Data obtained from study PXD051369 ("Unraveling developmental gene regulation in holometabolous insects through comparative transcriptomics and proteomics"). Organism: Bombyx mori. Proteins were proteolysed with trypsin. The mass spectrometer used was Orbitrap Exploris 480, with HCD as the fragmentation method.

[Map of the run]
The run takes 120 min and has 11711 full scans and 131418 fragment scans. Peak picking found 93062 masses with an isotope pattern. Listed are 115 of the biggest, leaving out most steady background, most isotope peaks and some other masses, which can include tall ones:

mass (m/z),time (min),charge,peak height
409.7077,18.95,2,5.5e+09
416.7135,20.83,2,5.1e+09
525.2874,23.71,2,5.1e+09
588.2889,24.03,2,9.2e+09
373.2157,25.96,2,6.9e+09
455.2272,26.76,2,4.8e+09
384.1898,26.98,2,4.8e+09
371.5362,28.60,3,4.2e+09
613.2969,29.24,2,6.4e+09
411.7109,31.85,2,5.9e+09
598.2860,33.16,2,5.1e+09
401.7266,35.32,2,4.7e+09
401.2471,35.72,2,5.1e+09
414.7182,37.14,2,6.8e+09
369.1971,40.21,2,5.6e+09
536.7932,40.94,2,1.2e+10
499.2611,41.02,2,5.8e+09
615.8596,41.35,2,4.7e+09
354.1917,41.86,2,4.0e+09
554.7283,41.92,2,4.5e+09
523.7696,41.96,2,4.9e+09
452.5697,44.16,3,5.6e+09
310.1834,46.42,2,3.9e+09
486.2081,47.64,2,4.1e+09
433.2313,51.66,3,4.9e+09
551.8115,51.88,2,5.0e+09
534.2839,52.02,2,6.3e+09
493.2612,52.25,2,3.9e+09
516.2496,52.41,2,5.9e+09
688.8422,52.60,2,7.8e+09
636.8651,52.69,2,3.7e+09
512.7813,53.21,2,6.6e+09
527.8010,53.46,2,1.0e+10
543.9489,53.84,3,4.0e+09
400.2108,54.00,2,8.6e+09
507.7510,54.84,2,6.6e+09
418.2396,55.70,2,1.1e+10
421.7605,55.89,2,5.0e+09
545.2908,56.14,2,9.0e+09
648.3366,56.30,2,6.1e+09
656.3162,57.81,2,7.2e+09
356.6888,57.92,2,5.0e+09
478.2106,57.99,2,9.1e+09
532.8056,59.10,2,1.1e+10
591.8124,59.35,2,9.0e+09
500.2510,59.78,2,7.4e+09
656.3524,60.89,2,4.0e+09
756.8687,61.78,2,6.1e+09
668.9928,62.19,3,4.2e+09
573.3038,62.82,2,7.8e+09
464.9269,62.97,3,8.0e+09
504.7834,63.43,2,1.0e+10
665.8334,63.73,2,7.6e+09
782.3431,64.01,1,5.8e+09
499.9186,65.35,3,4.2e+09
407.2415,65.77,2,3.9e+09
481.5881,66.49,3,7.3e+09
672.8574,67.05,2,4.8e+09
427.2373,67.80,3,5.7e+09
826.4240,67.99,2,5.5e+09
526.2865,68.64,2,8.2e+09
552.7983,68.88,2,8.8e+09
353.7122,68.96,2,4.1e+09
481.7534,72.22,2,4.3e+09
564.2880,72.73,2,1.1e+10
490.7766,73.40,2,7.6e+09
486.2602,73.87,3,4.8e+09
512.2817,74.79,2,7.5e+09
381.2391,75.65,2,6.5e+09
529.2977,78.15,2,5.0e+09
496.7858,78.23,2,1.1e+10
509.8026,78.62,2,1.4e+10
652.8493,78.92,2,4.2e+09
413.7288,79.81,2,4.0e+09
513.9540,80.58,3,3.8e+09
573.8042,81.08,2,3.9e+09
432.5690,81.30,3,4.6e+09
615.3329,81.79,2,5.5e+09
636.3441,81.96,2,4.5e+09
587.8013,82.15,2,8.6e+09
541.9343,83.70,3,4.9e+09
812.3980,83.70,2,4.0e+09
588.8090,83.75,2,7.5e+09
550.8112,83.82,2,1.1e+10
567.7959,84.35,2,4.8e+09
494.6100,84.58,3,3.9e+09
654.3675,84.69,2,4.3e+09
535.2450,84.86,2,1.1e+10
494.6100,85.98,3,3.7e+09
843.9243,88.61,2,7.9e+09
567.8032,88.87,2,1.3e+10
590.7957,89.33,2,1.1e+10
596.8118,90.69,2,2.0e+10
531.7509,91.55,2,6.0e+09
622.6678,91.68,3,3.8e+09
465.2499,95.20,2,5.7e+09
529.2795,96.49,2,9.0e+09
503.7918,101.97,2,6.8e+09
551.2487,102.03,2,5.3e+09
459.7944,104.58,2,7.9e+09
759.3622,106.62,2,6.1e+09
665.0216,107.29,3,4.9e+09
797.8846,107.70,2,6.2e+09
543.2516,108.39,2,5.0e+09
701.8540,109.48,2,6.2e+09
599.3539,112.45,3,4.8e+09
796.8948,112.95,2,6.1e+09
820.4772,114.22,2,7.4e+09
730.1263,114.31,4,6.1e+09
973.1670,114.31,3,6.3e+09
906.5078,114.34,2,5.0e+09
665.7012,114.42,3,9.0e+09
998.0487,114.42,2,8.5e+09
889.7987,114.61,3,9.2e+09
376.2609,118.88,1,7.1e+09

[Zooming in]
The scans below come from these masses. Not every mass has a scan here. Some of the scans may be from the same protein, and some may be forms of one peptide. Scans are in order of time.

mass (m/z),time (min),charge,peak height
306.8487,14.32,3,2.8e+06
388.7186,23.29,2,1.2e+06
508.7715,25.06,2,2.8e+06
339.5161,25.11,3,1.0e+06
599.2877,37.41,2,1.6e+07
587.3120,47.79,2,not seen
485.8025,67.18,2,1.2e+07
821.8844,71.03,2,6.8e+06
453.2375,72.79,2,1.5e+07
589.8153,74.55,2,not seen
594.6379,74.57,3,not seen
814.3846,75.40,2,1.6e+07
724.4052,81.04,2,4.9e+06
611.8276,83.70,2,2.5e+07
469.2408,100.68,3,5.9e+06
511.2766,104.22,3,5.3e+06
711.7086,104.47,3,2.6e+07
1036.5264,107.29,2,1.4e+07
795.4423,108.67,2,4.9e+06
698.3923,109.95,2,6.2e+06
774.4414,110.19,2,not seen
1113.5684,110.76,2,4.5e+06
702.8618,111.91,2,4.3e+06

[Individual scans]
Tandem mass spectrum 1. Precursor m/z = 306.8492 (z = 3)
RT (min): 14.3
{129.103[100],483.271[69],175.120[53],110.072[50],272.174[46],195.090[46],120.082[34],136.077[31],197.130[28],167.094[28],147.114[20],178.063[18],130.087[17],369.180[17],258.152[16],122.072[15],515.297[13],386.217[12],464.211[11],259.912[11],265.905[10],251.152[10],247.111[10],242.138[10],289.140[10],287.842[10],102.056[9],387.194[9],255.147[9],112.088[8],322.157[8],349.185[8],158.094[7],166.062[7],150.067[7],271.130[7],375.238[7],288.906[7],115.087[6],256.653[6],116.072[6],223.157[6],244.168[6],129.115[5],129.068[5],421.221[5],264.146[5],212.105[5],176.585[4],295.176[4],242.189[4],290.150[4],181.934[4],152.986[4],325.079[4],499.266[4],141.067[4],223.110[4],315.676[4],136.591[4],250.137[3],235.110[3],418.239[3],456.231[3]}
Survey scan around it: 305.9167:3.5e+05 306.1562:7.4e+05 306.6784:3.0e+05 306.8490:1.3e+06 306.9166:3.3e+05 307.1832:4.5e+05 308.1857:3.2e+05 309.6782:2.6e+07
What each peak is: 110.072 = Imm-H; 112.088 = Imm-R-NH3; 129.115 = Imm-R; 136.591 = y2(2+); 158.094 = y1-NH3; 167.094 = a2; 175.120 = y1; 195.090 = b2; 242.138 = y4(2+); 255.147 = y2-NH3; 272.174 = y2; 287.842 = y7(3+); 315.676 = b6-NH3(2+); 386.217 = y3; 483.271 = y4
Leading candidate: GHLKPNPR (almost certain, 99%)

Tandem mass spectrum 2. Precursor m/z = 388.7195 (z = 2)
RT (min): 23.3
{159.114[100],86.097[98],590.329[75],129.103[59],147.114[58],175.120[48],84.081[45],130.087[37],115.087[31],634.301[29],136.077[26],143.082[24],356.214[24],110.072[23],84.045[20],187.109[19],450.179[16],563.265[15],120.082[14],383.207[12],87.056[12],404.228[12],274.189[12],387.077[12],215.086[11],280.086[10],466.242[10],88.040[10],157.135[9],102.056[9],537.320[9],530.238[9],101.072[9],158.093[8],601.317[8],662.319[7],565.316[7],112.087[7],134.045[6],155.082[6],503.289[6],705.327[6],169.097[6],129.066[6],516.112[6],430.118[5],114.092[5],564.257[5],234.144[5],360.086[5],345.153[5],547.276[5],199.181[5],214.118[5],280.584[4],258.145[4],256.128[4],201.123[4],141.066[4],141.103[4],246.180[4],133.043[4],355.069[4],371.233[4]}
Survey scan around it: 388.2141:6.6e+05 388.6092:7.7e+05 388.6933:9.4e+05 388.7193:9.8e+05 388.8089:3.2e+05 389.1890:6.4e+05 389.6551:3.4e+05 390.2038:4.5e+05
What each peak is: 84.045 = Imm-Q-NH3; 101.072 = Imm-Q; 112.087 = Imm-R-NH3; 158.093 = y1-NH3; 159.114 = a2; 169.097 = b2-H2O; 175.120 = y1; 187.109 = b2; 256.128 = b3-H2O; 404.228 = y3; 590.329 = y5
Leading candidate: SVSVTQR (highly likely, 85%)

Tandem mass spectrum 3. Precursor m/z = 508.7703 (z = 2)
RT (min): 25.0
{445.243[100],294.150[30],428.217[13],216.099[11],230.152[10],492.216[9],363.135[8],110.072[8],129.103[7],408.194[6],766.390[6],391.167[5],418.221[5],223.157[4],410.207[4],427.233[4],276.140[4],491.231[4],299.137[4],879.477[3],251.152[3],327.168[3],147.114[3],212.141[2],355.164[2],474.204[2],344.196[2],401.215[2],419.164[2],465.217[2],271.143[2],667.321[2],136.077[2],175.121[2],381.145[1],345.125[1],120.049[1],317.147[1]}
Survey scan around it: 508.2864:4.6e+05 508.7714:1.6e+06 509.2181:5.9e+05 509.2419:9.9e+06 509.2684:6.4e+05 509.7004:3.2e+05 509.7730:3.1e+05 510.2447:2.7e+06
What each peak is: 110.072 = Imm-H; 136.077 = Imm-Y; 175.121 = y1; 223.157 = a2; 251.152 = b2; 408.194 = y3-NH3; 667.321 = y5; 766.390 = y6; 879.477 = y7
Leading candidate: HLVQNSYR (highly likely, 90%)

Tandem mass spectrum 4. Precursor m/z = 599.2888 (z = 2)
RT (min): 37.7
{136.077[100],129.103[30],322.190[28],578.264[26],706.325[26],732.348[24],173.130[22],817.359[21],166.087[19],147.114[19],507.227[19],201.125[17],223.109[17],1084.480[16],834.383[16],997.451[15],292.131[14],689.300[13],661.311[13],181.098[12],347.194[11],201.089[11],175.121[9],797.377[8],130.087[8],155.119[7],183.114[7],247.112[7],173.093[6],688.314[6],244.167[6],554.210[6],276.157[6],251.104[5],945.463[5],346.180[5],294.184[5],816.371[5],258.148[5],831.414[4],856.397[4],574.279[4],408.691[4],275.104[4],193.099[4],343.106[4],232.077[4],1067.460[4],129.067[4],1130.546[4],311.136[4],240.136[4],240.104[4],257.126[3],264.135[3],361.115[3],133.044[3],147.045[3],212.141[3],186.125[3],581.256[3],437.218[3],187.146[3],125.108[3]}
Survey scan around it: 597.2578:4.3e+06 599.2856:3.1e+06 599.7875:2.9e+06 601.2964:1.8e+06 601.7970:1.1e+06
What each peak is: 129.103 = y1-H2O; 130.087 = y1-NH3; 133.044 = Imm-C(cam); 136.077 = Imm-Y; 147.114 = y1; 173.093 = int AE-CO; 173.130 = a2; 183.114 = b2-H2O; 201.089 = int AE; 201.125 = b2; 223.109 = int SY-CO; 232.077 = int AC(+57.02); 251.104 = int SY; 257.126 = int QQ; 258.148 = y2-H2O; 264.135 = int YQ-CO; 276.157 = y2; 292.131 = int YQ; 346.180 = b3-H2O; 347.194 = y3; 408.691 = y7-H2O(2+); 507.227 = y4; 578.264 = y5; 688.314 = y6-H2O; 689.300 = y6-NH3; 706.325 = y6; 816.371 = y7-H2O; 817.359 = y7-NH3; 834.383 = y7; 997.451 = y8; 1067.460 = y9-NH3; 1084.480 = y9
Leading candidate: LSYQQAC(+57.02)AEK (highly likely, 90%)
Probable second peptide in the scan: VM(+15.99)KQYGQNVASHDFR (3+, m/z 599.29): 175.121 = y1; 247.112 = b2; 322.190 = y2; 437.218 = y3; 574.279 = y4; 661.311 = y5; 732.348 = y6; 831.414 = y7; 945.463 = y8; 1130.546 = y10

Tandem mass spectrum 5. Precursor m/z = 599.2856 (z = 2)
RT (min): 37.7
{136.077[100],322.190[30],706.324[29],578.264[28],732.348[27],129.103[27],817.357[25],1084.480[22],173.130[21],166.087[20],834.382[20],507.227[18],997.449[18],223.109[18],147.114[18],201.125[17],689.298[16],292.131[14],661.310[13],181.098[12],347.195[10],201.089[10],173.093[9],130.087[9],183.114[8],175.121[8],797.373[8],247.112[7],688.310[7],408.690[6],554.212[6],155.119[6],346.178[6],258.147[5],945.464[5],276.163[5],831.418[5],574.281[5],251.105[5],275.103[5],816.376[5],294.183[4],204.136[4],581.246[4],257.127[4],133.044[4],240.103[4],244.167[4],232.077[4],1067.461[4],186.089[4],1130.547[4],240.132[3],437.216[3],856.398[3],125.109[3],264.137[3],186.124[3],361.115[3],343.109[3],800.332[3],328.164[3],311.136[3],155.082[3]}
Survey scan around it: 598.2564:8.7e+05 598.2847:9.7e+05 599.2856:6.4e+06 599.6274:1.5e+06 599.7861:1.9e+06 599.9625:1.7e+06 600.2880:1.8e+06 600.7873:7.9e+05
The same precursor as scan 4 and at about the same time. Recurring here: that scan's y1, y3, y4, y5, y6, y7, y8 and y9.
What each peak is: 129.103 = y1-H2O; 130.087 = y1-NH3; 133.044 = Imm-C(cam); 136.077 = Imm-Y; 147.114 = y1; 173.093 = int AE-CO; 173.130 = a2; 183.114 = b2-H2O; 201.089 = int AE; 201.125 = b2; 223.109 = int SY-CO; 232.077 = int AC(+57.02); 251.105 = int SY; 257.127 = int QQ; 258.147 = y2-H2O; 264.137 = int YQ-CO; 292.131 = int YQ; 328.164 = int QQA; 346.178 = b3-H2O; 347.195 = y3; 408.690 = y7-H2O(2+); 507.227 = y4; 578.264 = y5; 688.310 = y6-H2O; 689.298 = y6-NH3; 706.324 = y6; 816.376 = y7-H2O; 817.357 = y7-NH3; 834.382 = y7; 997.449 = y8; 1067.461 = y9-NH3; 1084.480 = y9
Leading candidate: LSYQQAC(+57.02)AEK (almost certain, 99%)
Probable second peptide in the scan: VM(+15.99)KQYGQNVASHDFR (3+, m/z 599.29): 175.121 = y1; 247.112 = b2; 322.190 = y2; 437.216 = y3; 574.281 = y4; 661.310 = y5; 732.348 = y6; 831.418 = y7; 945.464 = y8; 1130.547 = y10

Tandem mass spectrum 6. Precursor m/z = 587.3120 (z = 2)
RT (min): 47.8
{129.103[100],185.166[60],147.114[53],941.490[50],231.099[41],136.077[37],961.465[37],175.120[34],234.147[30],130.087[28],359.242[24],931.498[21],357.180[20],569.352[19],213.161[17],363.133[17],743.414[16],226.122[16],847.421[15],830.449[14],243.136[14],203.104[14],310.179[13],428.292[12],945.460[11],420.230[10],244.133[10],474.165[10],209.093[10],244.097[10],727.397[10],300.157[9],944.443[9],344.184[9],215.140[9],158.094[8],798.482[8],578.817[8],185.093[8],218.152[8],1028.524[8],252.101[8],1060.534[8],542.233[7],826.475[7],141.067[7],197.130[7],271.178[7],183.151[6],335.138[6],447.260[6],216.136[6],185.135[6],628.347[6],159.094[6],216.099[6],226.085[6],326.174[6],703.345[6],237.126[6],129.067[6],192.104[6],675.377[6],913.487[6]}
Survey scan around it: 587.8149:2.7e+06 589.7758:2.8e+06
What each peak is: 129.103 = y1-H2O; 130.087 = y1-NH3; 147.114 = y1; 185.166 = a2; 213.161 = b2; 310.179 = b3-NH3; 447.260 = y4; 675.377 = y6; 847.421 = y8; 944.443 = y9-NH3; 961.465 = y9; 1060.534 = y10
Leading candidate: IVNGDDLNSVK (almost certain, 98%)

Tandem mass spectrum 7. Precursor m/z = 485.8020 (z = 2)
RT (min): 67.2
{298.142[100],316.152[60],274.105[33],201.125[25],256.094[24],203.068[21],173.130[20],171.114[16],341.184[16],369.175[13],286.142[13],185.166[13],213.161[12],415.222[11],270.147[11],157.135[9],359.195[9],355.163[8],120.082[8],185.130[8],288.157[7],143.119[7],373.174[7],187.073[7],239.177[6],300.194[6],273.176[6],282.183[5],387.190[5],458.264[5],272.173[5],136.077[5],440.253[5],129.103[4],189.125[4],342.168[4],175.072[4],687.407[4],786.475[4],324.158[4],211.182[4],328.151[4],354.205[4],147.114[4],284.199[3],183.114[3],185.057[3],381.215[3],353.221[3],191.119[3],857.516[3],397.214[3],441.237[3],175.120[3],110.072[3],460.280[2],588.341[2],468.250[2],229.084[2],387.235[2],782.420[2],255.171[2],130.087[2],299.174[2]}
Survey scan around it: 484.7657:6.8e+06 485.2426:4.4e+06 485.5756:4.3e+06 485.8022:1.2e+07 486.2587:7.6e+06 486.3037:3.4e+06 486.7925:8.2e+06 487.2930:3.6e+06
What each peak is: 129.103 = y1-H2O; 130.087 = y1-NH3; 147.114 = y1; 157.135 = a2; 185.130 = b2; 284.199 = b3; 460.280 = y4; 588.341 = y5; 687.407 = y6; 786.475 = y7; 857.516 = y8
Leading candidate: LAVVQAIEK (highly likely, 90%)

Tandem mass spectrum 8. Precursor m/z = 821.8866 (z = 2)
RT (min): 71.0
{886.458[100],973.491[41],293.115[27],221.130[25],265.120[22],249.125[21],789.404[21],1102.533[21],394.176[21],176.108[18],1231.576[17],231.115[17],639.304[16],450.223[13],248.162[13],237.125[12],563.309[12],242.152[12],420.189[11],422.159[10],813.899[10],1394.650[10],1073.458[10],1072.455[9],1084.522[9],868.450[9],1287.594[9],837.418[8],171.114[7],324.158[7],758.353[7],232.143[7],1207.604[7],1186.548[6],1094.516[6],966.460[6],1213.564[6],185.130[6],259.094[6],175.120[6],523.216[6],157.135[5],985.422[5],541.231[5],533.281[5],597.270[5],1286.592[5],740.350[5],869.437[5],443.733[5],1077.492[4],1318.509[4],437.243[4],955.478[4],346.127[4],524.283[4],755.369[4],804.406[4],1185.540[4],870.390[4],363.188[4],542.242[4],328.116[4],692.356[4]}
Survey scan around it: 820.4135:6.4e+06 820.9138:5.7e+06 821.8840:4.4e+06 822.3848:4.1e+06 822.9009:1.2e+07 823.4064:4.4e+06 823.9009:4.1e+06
What each peak is: 221.130 = a2; 231.115 = b2-H2O; 237.125 = int TY-CO; 248.162 = y2; 249.125 = b2; 259.094 = int EE; 265.120 = int TY; 293.115 = int YE; 324.158 = int PPE; 328.116 = int EES-H2O; 346.127 = int EES; 363.188 = y3; 394.176 = b3-H2O; 422.159 = int YEE; 437.243 = int PPEL; 443.733 = y8(2+); 450.223 = y4; 541.231 = b4; 563.309 = y5; 639.304 = int PPELSD; 692.356 = y6; 789.404 = y7; 868.450 = y8-H2O; 869.437 = y8-NH3; 886.458 = y8; 955.478 = y9-H2O; 973.491 = y9; 1084.522 = y10-H2O; 1102.533 = y10; 1213.564 = y11-H2O; 1231.576 = y11; 1394.650 = y12
Leading candidate: FTYEESPPELSDTK (almost certain, 99%)

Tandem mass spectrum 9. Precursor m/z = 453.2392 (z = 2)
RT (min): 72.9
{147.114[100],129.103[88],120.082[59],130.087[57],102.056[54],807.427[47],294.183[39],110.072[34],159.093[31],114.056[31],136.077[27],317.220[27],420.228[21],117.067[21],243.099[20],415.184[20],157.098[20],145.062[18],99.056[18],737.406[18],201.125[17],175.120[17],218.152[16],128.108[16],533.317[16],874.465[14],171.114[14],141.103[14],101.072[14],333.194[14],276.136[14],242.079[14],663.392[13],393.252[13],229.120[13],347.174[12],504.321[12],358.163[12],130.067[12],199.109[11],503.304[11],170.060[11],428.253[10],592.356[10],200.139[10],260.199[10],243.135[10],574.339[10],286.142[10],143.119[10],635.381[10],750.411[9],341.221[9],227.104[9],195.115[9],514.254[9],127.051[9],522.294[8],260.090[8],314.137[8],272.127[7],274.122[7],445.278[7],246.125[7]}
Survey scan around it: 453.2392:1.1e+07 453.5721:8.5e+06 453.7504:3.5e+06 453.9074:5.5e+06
What each peak is: 101.072 = Imm-Q; 102.056 = Imm-E; 114.056 = b1; 120.082 = Imm-F; 129.103 = y1-H2O; 130.087 = y1-NH3; 147.114 = y1; 200.139 = y2-H2O; 201.125 = y2-NH3; 218.152 = y2; 243.099 = b2; 286.142 = a3; 314.137 = b3; 317.220 = y3; 347.174 = int AFQ; 428.253 = y4-NH3; 445.278 = y4; 592.356 = y5; 663.392 = y6
Leading candidate: (+42.01)-AEAFQVAK (highly likely, 90%)

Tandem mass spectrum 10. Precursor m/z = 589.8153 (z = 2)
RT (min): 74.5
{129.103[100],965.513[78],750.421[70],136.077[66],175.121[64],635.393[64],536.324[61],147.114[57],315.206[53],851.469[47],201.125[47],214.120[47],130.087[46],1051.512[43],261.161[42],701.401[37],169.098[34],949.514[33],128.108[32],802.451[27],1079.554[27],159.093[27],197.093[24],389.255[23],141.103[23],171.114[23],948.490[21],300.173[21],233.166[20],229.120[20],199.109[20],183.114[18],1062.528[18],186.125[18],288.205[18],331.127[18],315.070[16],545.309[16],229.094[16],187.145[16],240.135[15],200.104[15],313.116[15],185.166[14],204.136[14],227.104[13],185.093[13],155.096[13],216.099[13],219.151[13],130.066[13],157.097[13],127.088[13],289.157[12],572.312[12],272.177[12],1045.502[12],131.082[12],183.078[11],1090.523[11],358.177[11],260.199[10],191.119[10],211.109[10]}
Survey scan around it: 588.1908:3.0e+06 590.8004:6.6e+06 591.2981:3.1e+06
What each peak is: 175.121 = y1; 186.125 = a2; 197.093 = b2-NH3; 214.120 = b2; 288.205 = y2; 300.173 = a3; 313.116 = int NTD-H2O; 331.127 = int NTD; 389.255 = y3; 536.324 = y4; 635.393 = y5; 750.421 = y6; 851.469 = y7; 948.490 = y8-NH3; 965.513 = y8; 1062.528 = y9-NH3; 1079.554 = y9
Leading candidate: VNNTDVFTLR (almost certain, 99%)

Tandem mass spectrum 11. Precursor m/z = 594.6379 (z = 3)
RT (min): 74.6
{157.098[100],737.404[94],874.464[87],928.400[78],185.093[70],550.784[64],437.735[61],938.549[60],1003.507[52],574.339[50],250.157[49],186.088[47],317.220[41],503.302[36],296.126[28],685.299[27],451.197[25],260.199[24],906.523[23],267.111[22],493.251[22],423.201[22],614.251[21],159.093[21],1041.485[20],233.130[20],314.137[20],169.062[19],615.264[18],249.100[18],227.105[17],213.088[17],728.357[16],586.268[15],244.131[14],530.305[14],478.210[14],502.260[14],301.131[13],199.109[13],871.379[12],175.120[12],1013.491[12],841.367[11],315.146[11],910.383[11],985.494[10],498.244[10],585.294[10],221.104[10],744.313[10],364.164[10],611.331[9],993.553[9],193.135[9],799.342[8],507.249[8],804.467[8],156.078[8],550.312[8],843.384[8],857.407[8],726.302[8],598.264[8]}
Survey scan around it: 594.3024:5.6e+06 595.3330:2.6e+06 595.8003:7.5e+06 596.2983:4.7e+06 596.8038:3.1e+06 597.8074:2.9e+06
What each peak is: 169.062 = b2-NH3; 175.120 = y1; 186.088 = b2; 498.244 = y4; 611.331 = y5; 906.523 = y8; 993.553 = y9
Leading candidate: GQLPDYN(+0.98)SPVVLHADR (about even, 45%); alternatively GQLPDYNSPVVLHADR at M+1 (less likely, 30%)
The extra dalton could be deamidation or an isotope peak.

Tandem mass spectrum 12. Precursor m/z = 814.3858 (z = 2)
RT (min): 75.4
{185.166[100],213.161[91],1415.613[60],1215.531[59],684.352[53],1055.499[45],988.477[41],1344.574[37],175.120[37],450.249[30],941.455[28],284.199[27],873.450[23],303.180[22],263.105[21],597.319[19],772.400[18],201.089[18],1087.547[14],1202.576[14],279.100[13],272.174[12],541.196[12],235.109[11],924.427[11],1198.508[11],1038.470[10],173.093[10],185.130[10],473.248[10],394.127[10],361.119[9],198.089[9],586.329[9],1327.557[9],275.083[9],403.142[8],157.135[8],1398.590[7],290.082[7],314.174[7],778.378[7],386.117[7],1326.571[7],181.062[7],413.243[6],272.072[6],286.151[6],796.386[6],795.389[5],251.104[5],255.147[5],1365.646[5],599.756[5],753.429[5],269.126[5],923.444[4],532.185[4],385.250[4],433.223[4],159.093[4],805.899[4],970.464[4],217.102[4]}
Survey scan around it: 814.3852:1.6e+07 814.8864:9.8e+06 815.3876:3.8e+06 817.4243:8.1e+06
What each peak is: 157.135 = int LA-CO; 173.093 = int AE-CO; 175.120 = y1; 185.130 = int LA; 185.166 = a2; 201.089 = int AE; 213.161 = b2; 235.109 = int SF; 272.072 = int EC(+57.02)-H2O; 275.083 = int C(+57.02)N; 284.199 = b3; 286.151 = y2-NH3; 290.082 = int EC(+57.02); 303.180 = y2; 314.174 = int LAE; 361.119 = int AEC(+57.02); 385.250 = a4; 403.142 = int C(+57.02)NQ; 413.243 = b4; 433.223 = y3-NH3; 450.249 = y3; 532.185 = int EC(+57.02)NQ; 597.319 = y4; 599.756 = y9-NH3(2+); 684.352 = y5; 795.389 = y6-H2O; 923.444 = y7-H2O; 924.427 = y7-NH3; 941.455 = y7; 1038.470 = y8-NH3; 1055.499 = y8; 1198.508 = y9-NH3; 1215.531 = y9; 1326.571 = y10-H2O; 1327.557 = y10-NH3; 1344.574 = y10; 1398.590 = y11-NH3; 1415.613 = y11
Leading candidate: VLAEC(+57.02)NQESFFQR (almost certain, 99%)
Probable second peptide in the scan: FDYDVDTGEISNPR (2+, m/z 814.37): 263.105 = b2; 272.174 = y2; 473.248 = y4; 541.196 = b4; 772.400 = y7; 873.450 = y8; 988.477 = y9; 1087.547 = y10; 1202.576 = y11; 1365.646 = y12

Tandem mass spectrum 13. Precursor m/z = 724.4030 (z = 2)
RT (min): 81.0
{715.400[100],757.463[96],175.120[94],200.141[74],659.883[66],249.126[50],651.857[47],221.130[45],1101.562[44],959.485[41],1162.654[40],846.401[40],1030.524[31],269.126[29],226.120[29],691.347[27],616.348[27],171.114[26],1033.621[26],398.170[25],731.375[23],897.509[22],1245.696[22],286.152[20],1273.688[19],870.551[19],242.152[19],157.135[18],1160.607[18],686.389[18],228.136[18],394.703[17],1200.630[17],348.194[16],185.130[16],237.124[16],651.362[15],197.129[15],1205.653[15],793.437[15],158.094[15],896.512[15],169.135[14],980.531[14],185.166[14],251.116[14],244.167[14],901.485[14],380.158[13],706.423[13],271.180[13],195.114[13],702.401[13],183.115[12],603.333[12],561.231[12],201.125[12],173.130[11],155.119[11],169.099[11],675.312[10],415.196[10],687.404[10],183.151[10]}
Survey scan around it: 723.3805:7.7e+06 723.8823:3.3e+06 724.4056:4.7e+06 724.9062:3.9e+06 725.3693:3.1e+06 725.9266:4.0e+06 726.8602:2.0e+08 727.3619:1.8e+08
What each peak is: 157.135 = int AL-CO; 158.094 = y1-NH3; 173.130 = int LS-CO; 175.120 = y1; 183.115 = int LS-H2O; 185.130 = int AL; 201.125 = int LS; 269.126 = b2-NH3; 271.180 = y2-NH3; 286.152 = b2; 394.703 = b6(2+); 398.170 = b3-NH3; 415.196 = b3; 561.231 = b4-NH3; 651.362 = y11-NH3(2+); 659.883 = y11(2+); 691.347 = b5; 715.400 = parent-H2O(2+); 757.463 = y7; 870.551 = y8; 901.485 = b7; 1033.621 = y9; 1160.607 = b10; 1162.654 = y10; 1245.696 = a11; 1273.688 = b11
Leading candidate: EREYLPLSTALR (almost certain, 99%)

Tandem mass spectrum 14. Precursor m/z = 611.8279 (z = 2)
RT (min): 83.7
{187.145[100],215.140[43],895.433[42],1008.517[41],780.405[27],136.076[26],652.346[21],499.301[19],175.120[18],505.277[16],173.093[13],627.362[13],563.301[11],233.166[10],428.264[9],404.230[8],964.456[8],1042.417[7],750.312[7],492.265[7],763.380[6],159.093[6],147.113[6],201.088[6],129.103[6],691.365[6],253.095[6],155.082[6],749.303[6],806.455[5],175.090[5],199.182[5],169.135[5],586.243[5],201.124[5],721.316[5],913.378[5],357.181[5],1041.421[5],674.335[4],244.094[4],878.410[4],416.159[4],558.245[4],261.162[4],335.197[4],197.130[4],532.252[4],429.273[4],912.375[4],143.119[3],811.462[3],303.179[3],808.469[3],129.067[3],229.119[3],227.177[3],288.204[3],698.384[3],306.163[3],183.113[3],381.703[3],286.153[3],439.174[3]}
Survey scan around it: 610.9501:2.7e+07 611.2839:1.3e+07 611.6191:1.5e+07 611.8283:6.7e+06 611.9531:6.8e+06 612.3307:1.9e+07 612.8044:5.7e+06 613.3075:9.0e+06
What each peak is: 175.120 = y1; 187.145 = a2; 197.130 = b2-H2O; 199.182 = int LL-CO; 201.124 = int LD-CO; 215.140 = b2; 227.177 = int LL; 229.119 = int LD; 244.094 = int DQ; 286.153 = y2-NH3; 303.179 = y2; 357.181 = int LDQ; 381.703 = y6-H2O(2+); 404.230 = y3; 505.277 = y4; 652.346 = y5; 763.380 = y6-NH3; 780.405 = y6; 878.410 = y7-NH3; 895.433 = y7; 1008.517 = y8
Leading candidate: TLLDQFTTQR (almost certain, 99%)
Probable second peptide in the scan: FWDHYYEVQAGM(+15.99)LR (3+, m/z 610.95): 288.204 = y2; 492.265 = y4; 563.301 = y5; 586.243 = b4; 691.365 = y6; 912.375 = b6; 1041.421 = b7

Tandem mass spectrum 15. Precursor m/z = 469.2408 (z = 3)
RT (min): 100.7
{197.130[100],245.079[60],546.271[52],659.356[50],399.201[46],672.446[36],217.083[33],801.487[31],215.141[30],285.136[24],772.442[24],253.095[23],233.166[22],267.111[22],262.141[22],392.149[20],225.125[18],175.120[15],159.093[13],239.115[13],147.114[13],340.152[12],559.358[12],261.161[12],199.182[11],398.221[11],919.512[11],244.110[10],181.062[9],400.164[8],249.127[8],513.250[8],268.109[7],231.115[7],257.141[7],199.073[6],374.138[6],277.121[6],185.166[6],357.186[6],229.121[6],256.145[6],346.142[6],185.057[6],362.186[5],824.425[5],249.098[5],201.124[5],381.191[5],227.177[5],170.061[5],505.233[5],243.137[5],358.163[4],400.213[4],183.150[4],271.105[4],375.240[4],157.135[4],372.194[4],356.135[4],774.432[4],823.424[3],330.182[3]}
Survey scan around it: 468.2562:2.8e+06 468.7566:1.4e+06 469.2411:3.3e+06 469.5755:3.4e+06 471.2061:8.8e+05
What each peak is: 147.114 = y1; 215.141 = a2; 225.125 = b2-H2O; 243.137 = b2; 262.141 = y2; 330.182 = y5(2+); 340.152 = b3-H2O; 358.163 = b3; 374.138 = int DEF-H2O; 381.191 = y3-H2O; 392.149 = int DEF; 398.221 = int IFH; 399.201 = y3; 400.164 = int FHD; 505.233 = int LDEF; 513.250 = int IFHD; 546.271 = y4; 659.356 = y5; 772.442 = y6; 919.512 = y7
Leading candidate: ELDEFLIFHDK (almost certain, 99%)

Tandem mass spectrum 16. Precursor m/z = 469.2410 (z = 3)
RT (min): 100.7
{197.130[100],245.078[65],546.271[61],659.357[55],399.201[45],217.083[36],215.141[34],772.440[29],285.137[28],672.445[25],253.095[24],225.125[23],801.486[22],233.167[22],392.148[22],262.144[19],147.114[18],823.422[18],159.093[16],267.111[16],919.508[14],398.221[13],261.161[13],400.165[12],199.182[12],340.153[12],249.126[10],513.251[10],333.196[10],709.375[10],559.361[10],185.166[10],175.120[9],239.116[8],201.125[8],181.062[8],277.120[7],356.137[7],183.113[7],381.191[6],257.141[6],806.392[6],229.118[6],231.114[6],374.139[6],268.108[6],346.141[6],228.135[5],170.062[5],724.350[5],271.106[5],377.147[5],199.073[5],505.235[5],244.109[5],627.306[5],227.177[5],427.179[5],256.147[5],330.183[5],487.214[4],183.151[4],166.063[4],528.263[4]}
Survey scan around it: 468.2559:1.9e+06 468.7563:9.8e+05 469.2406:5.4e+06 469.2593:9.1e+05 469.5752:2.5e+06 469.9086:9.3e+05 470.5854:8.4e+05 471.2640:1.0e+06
Same precursor as scan 15 and at about the same time. Recurring here: that scan's y1, y2, y3, y4, y5, y5(2+), y6 and y7.
What each peak is: 147.114 = y1; 215.141 = a2; 225.125 = b2-H2O; 262.144 = y2; 330.183 = y5(2+); 340.153 = b3-H2O; 374.139 = int DEF-H2O; 381.191 = y3-H2O; 392.148 = int DEF; 398.221 = int IFH; 399.201 = y3; 400.165 = int FHD; 505.235 = int LDEF; 513.251 = int IFHD; 528.263 = y4-H2O; 546.271 = y4; 659.357 = y5; 772.440 = y6; 919.508 = y7
Leading candidate: ELDEFLIFHDK (almost certain, 99%)

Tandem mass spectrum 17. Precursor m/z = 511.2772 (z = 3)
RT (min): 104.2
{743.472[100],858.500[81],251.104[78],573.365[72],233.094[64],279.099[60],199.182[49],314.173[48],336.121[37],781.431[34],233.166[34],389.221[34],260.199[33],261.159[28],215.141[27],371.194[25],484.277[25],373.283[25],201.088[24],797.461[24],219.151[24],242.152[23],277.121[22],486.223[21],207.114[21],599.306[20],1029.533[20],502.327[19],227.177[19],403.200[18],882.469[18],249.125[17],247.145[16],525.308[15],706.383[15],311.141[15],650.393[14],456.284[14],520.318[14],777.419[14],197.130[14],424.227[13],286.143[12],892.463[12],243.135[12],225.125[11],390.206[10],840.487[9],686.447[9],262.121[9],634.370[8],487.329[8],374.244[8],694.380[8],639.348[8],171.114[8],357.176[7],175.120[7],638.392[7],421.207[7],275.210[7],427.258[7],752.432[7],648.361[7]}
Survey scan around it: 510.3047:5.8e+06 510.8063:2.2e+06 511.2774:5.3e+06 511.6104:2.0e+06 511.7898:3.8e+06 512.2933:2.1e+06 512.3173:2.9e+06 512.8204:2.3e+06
What each peak is: 233.166 = a2; 261.159 = b2; 275.210 = y2; 390.206 = b3; 525.308 = y4; 638.392 = y5; 882.469 = y7; 1029.533 = y8
Leading candidate: IFEIFDEISYKK (highly likely, 90%)

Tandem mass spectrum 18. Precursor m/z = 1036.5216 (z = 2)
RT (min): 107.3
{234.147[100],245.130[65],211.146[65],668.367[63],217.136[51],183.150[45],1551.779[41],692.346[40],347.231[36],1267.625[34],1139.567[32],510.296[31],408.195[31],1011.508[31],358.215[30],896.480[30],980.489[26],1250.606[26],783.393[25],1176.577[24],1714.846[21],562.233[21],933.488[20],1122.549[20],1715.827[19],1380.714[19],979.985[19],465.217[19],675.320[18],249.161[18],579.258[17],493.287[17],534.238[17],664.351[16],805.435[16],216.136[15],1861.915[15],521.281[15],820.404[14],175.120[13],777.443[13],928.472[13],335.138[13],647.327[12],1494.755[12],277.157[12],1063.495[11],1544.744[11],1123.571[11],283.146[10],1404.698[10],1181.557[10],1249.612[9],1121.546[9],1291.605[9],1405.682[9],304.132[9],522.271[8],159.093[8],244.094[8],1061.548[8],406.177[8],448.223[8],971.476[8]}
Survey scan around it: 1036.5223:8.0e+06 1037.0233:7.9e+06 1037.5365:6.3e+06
What each peak is: 183.150 = a2; 211.146 = b2; 216.136 = y2-H2O; 217.136 = int PF-CO; 234.147 = y2; 244.094 = int QD; 245.130 = int PF; 249.161 = int YI-CO; 277.157 = int YI; 335.138 = int YGN; 347.231 = y3; 358.215 = b3; 408.195 = int PFY; 448.223 = int YGNL; 465.217 = int PFYG; 493.287 = a4; 510.296 = y4; 521.281 = b4; 579.258 = int PFYGN; 664.351 = a6; 668.367 = y6; 675.320 = b6-NH3; 692.346 = b6; 783.393 = y7; 805.435 = b7; 896.480 = y8; 933.488 = b8; 971.476 = y17-NH3(2+); 979.985 = y17(2+); 980.489 = y17(2+) iso1; 1011.508 = y9; 1061.548 = b9; 1121.546 = y10-H2O; 1122.549 = y10-NH3; 1139.567 = y10; 1176.577 = b10; 1249.612 = y11-H2O; 1250.606 = y11-NH3; 1267.625 = y11; 1380.714 = y12; 1404.698 = b12; 1494.755 = y13; 1544.744 = b14-H2O; 1551.779 = y14; 1714.846 = y15; 1861.915 = y16
Leading candidate: IPFYGNLQQDLDGTYISK (almost certain, 99%)

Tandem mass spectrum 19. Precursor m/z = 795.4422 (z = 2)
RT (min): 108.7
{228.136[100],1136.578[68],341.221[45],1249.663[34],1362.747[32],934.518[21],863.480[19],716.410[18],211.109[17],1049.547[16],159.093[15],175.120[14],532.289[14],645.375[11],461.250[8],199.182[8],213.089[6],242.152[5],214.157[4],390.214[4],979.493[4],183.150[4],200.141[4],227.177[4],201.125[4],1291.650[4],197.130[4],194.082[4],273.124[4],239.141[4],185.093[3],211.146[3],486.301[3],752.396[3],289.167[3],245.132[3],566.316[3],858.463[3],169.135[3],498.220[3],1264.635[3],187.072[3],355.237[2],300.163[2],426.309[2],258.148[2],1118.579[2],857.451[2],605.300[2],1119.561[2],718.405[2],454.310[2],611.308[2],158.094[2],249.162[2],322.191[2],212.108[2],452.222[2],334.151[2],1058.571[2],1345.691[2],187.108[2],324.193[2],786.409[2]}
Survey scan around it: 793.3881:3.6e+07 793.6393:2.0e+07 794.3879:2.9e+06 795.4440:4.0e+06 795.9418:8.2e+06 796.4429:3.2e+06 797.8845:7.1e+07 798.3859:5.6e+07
What each peak is: 158.094 = y1-NH3; 175.120 = y1; 187.072 = int DA; 199.182 = int LI-CO; 200.141 = a2; 201.125 = int IS; 211.109 = b2-NH3; 214.157 = int QL-CO; 227.177 = int LI; 228.136 = b2; 242.152 = int QL; 289.167 = y2; 324.193 = b3-NH3; 341.221 = b3; 355.237 = int QLI; 390.214 = y3; 426.309 = a4; 454.310 = b4; 461.250 = y4; 532.289 = y5; 645.375 = y6; 716.410 = y7; 857.451 = b8-NH3; 863.480 = y8; 934.518 = y9; 1049.547 = y10; 1119.561 = y11-NH3; 1136.578 = y11; 1249.663 = y12; 1362.747 = y13
Leading candidate: VQLISDAFALAATNR (almost certain, 99%)

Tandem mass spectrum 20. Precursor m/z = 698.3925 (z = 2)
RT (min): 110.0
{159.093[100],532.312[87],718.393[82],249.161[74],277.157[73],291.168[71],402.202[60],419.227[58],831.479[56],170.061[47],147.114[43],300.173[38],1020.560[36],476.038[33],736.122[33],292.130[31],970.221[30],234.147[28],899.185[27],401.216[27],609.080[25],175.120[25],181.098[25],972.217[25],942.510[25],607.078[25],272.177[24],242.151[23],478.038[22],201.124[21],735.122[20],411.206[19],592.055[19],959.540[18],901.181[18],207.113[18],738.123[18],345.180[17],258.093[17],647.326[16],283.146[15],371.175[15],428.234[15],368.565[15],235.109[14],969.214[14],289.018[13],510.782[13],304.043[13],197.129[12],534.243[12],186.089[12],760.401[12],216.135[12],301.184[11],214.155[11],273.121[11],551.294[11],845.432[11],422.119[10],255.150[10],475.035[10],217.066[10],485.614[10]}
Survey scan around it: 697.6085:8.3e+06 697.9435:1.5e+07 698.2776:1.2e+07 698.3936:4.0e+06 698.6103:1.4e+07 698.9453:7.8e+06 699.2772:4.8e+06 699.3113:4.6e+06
What each peak is: 147.114 = y1; 249.161 = a2; 277.157 = b2; 510.782 = y8(2+); 1020.560 = y8
Leading candidate: IYVPC(+57.02)IYLLNK (highly likely, 90%)

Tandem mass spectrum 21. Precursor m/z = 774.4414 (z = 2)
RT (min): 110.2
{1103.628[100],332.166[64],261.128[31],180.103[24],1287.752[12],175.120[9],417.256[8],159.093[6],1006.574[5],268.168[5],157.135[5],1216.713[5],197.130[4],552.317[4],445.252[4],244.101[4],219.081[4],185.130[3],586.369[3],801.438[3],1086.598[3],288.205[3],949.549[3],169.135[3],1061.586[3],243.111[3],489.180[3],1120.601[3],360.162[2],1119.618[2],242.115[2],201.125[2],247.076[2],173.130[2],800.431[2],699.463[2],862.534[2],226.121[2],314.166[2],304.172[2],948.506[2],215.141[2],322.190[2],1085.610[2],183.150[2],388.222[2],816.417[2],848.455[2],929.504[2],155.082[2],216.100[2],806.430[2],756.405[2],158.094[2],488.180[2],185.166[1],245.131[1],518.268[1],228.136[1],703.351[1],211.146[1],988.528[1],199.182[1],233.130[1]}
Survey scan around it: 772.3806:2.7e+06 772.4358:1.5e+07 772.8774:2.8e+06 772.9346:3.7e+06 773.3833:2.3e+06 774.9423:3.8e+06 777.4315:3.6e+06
What each peak is: 155.082 = int PG; 157.135 = int AL-CO; 158.094 = y1-NH3; 175.120 = y1; 183.150 = int LP-CO; 185.130 = int AL; 197.130 = b2-CH4SO; 211.146 = int LP; 219.081 = int M(+15.99)A; 242.115 = int PGS; 261.128 = b2; 268.168 = b3-CH4SO; 288.205 = y2; 304.172 = a3; 332.166 = b3; 417.256 = a4; 445.252 = b4; 518.268 = int PGSYI; 552.317 = y10(2+); 586.369 = y5; 699.463 = y6; 949.549 = y8; 1006.574 = y9; 1085.610 = y10-H2O; 1086.598 = y10-NH3; 1103.628 = y10; 1216.713 = y11; 1287.752 = y12
Leading candidate: LM(+15.99)ALPGSYIGQILR (almost certain, 99%)

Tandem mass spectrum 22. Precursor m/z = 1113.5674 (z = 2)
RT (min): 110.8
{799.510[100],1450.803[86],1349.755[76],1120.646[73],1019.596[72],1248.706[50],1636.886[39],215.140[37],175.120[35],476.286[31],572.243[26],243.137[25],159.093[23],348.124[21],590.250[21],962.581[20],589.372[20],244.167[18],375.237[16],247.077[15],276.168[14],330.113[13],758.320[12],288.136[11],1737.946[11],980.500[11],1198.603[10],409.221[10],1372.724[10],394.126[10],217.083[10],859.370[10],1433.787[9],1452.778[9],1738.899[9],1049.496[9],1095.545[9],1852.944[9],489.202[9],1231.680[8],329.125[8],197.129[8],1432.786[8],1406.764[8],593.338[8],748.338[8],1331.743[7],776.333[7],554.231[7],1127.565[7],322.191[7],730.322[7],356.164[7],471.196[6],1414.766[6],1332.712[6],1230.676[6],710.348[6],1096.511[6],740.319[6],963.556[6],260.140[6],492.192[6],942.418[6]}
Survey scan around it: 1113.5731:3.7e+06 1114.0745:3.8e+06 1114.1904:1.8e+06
What each peak is: 159.093 = Imm-W; 175.120 = y1; 215.140 = a2; 217.083 = int DT; 243.137 = b2; 247.077 = int MD; 260.140 = int TW-CO; 276.168 = y2; 288.136 = int TW; 330.113 = int MDT-H2O; 348.124 = int MDT; 356.164 = b3-H2O; 375.237 = y3; 471.196 = b4-H2O; 476.286 = y4; 489.202 = b4; 572.243 = b5-H2O; 589.372 = y5; 590.250 = b5; 748.338 = a6; 758.320 = b6-H2O; 776.333 = b6; 799.510 = y7; 859.370 = b7-H2O; 962.581 = y8; 1019.596 = y9; 1120.646 = y10; 1231.680 = y11-NH3; 1248.706 = y11; 1331.743 = y12-H2O; 1332.712 = y12-NH3; 1349.755 = y12; 1432.786 = y13-H2O; 1433.787 = y13-NH3; 1450.803 = y13; 1636.886 = y14; 1737.946 = y15; 1852.944 = y16
Leading candidate: EIMDTWTTQTGYPILTVTR (almost certain, 99%)

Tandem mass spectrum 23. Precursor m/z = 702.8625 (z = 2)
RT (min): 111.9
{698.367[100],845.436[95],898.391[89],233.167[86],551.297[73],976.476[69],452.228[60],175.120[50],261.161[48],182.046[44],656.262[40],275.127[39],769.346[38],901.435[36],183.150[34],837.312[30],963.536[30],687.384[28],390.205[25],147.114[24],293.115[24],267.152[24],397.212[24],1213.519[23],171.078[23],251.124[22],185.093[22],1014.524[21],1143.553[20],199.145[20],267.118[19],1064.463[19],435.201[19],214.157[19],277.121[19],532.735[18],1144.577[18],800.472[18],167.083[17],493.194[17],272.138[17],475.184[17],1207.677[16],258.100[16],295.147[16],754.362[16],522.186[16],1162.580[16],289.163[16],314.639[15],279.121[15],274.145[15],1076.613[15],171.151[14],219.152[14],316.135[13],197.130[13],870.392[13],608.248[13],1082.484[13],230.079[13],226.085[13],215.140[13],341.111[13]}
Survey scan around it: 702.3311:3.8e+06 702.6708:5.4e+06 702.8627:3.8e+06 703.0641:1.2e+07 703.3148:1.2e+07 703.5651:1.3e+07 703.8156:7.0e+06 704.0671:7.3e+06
What each peak is: 147.114 = y1; 233.167 = a2; 261.161 = b2; 390.205 = b3; 397.212 = y3; 754.362 = y6; 901.435 = y7; 1014.524 = y8; 1143.553 = y9
Leading candidate: IFEIFDEISYK at M+1 (highly likely, 85%)

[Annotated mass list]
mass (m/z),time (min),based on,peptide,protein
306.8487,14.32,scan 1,GHLKPNPR,OCIA domain containing protein 2 (Q1HPL7)
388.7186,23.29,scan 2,SVSVTQR,Aminopeptidase (I3VR83)
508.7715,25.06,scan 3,HLVQNSYR,Aminopeptidase (I3VR83)
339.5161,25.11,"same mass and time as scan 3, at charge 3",HLVQNSYR,Aminopeptidase (I3VR83)
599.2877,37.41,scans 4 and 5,LSYQQAC(+57.02)AEK,OCIA domain containing protein 2 (Q1HPL7)
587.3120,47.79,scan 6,IVNGDDLNSVK,Aminopeptidase (I3VR83)
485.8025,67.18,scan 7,LAVVQAIEK,Aminopeptidase (I3VR83)
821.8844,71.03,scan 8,FTYEESPPELSDTK,Aminopeptidase (I3VR83)
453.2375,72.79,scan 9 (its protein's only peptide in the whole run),(+42.01)-AEAFQVAK,NADH dehydrogenase [ubiquinone] 1 alpha subcomplex subunit 13 (Q2F619) (rests on one peptide)
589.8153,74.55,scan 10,VNNTDVFTLR,PDZ and LIM domain protein Zasp (A0A8R2R3L2)
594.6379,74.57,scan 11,GQLPDYN(+0.98)SPVVLHADR (only a guess),"GTP-binding protein 128up (A0A8R2QXG6), if the peptide is right"
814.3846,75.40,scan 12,VLAEC(+57.02)NQESFFQR,OCIA domain containing protein 2 (Q1HPL7)
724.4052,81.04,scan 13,EREYLPLSTALR,Aminopeptidase (I3VR83)
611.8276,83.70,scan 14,TLLDQFTTQR,Aminopeptidase (I3VR83)
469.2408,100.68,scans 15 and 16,ELDEFLIFHDK,Aminopeptidase (I3VR83)
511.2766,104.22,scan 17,IFEIFDEISYKK,Aminopeptidase (I3VR83)
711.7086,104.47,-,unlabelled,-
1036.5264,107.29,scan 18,IPFYGNLQQDLDGTYISK,Aminopeptidase (I3VR83)
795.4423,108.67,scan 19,VQLISDAFALAATNR,Aminopeptidase (I3VR83)
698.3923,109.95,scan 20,IYVPC(+57.02)IYLLNK,GTP-binding protein 128up (A0A8R2QXG6)
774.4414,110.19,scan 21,LM(+15.99)ALPGSYIGQILR,OCIA domain containing protein 2 (Q1HPL7)
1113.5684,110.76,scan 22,EIMDTWTTQTGYPILTVTR,Aminopeptidase (I3VR83)
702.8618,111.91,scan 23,IFEIFDEISYK at M+1,Aminopeptidase (I3VR83)

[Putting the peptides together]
- Scans 1, 4, 5, 12 and 21: 4 peptides of OCIA domain containing protein 2 (100101168, Q1HPL7). These scans cover residues 39-51, 70-77 and 97-120 of its 214 residues.
- Scans 2, 3, 6, 7, 8, 13, 14, 15, 16, 17, 18, 19, 22 and 23: 13 peptides of Aminopeptidase (101745887, I3VR83). These scans cover residues 118-135, 243-256, 420-431, 491-509, 515-521, 618-632, 648-659, 683-690, 700-710, 867-887 and 897-905 of its 936 residues.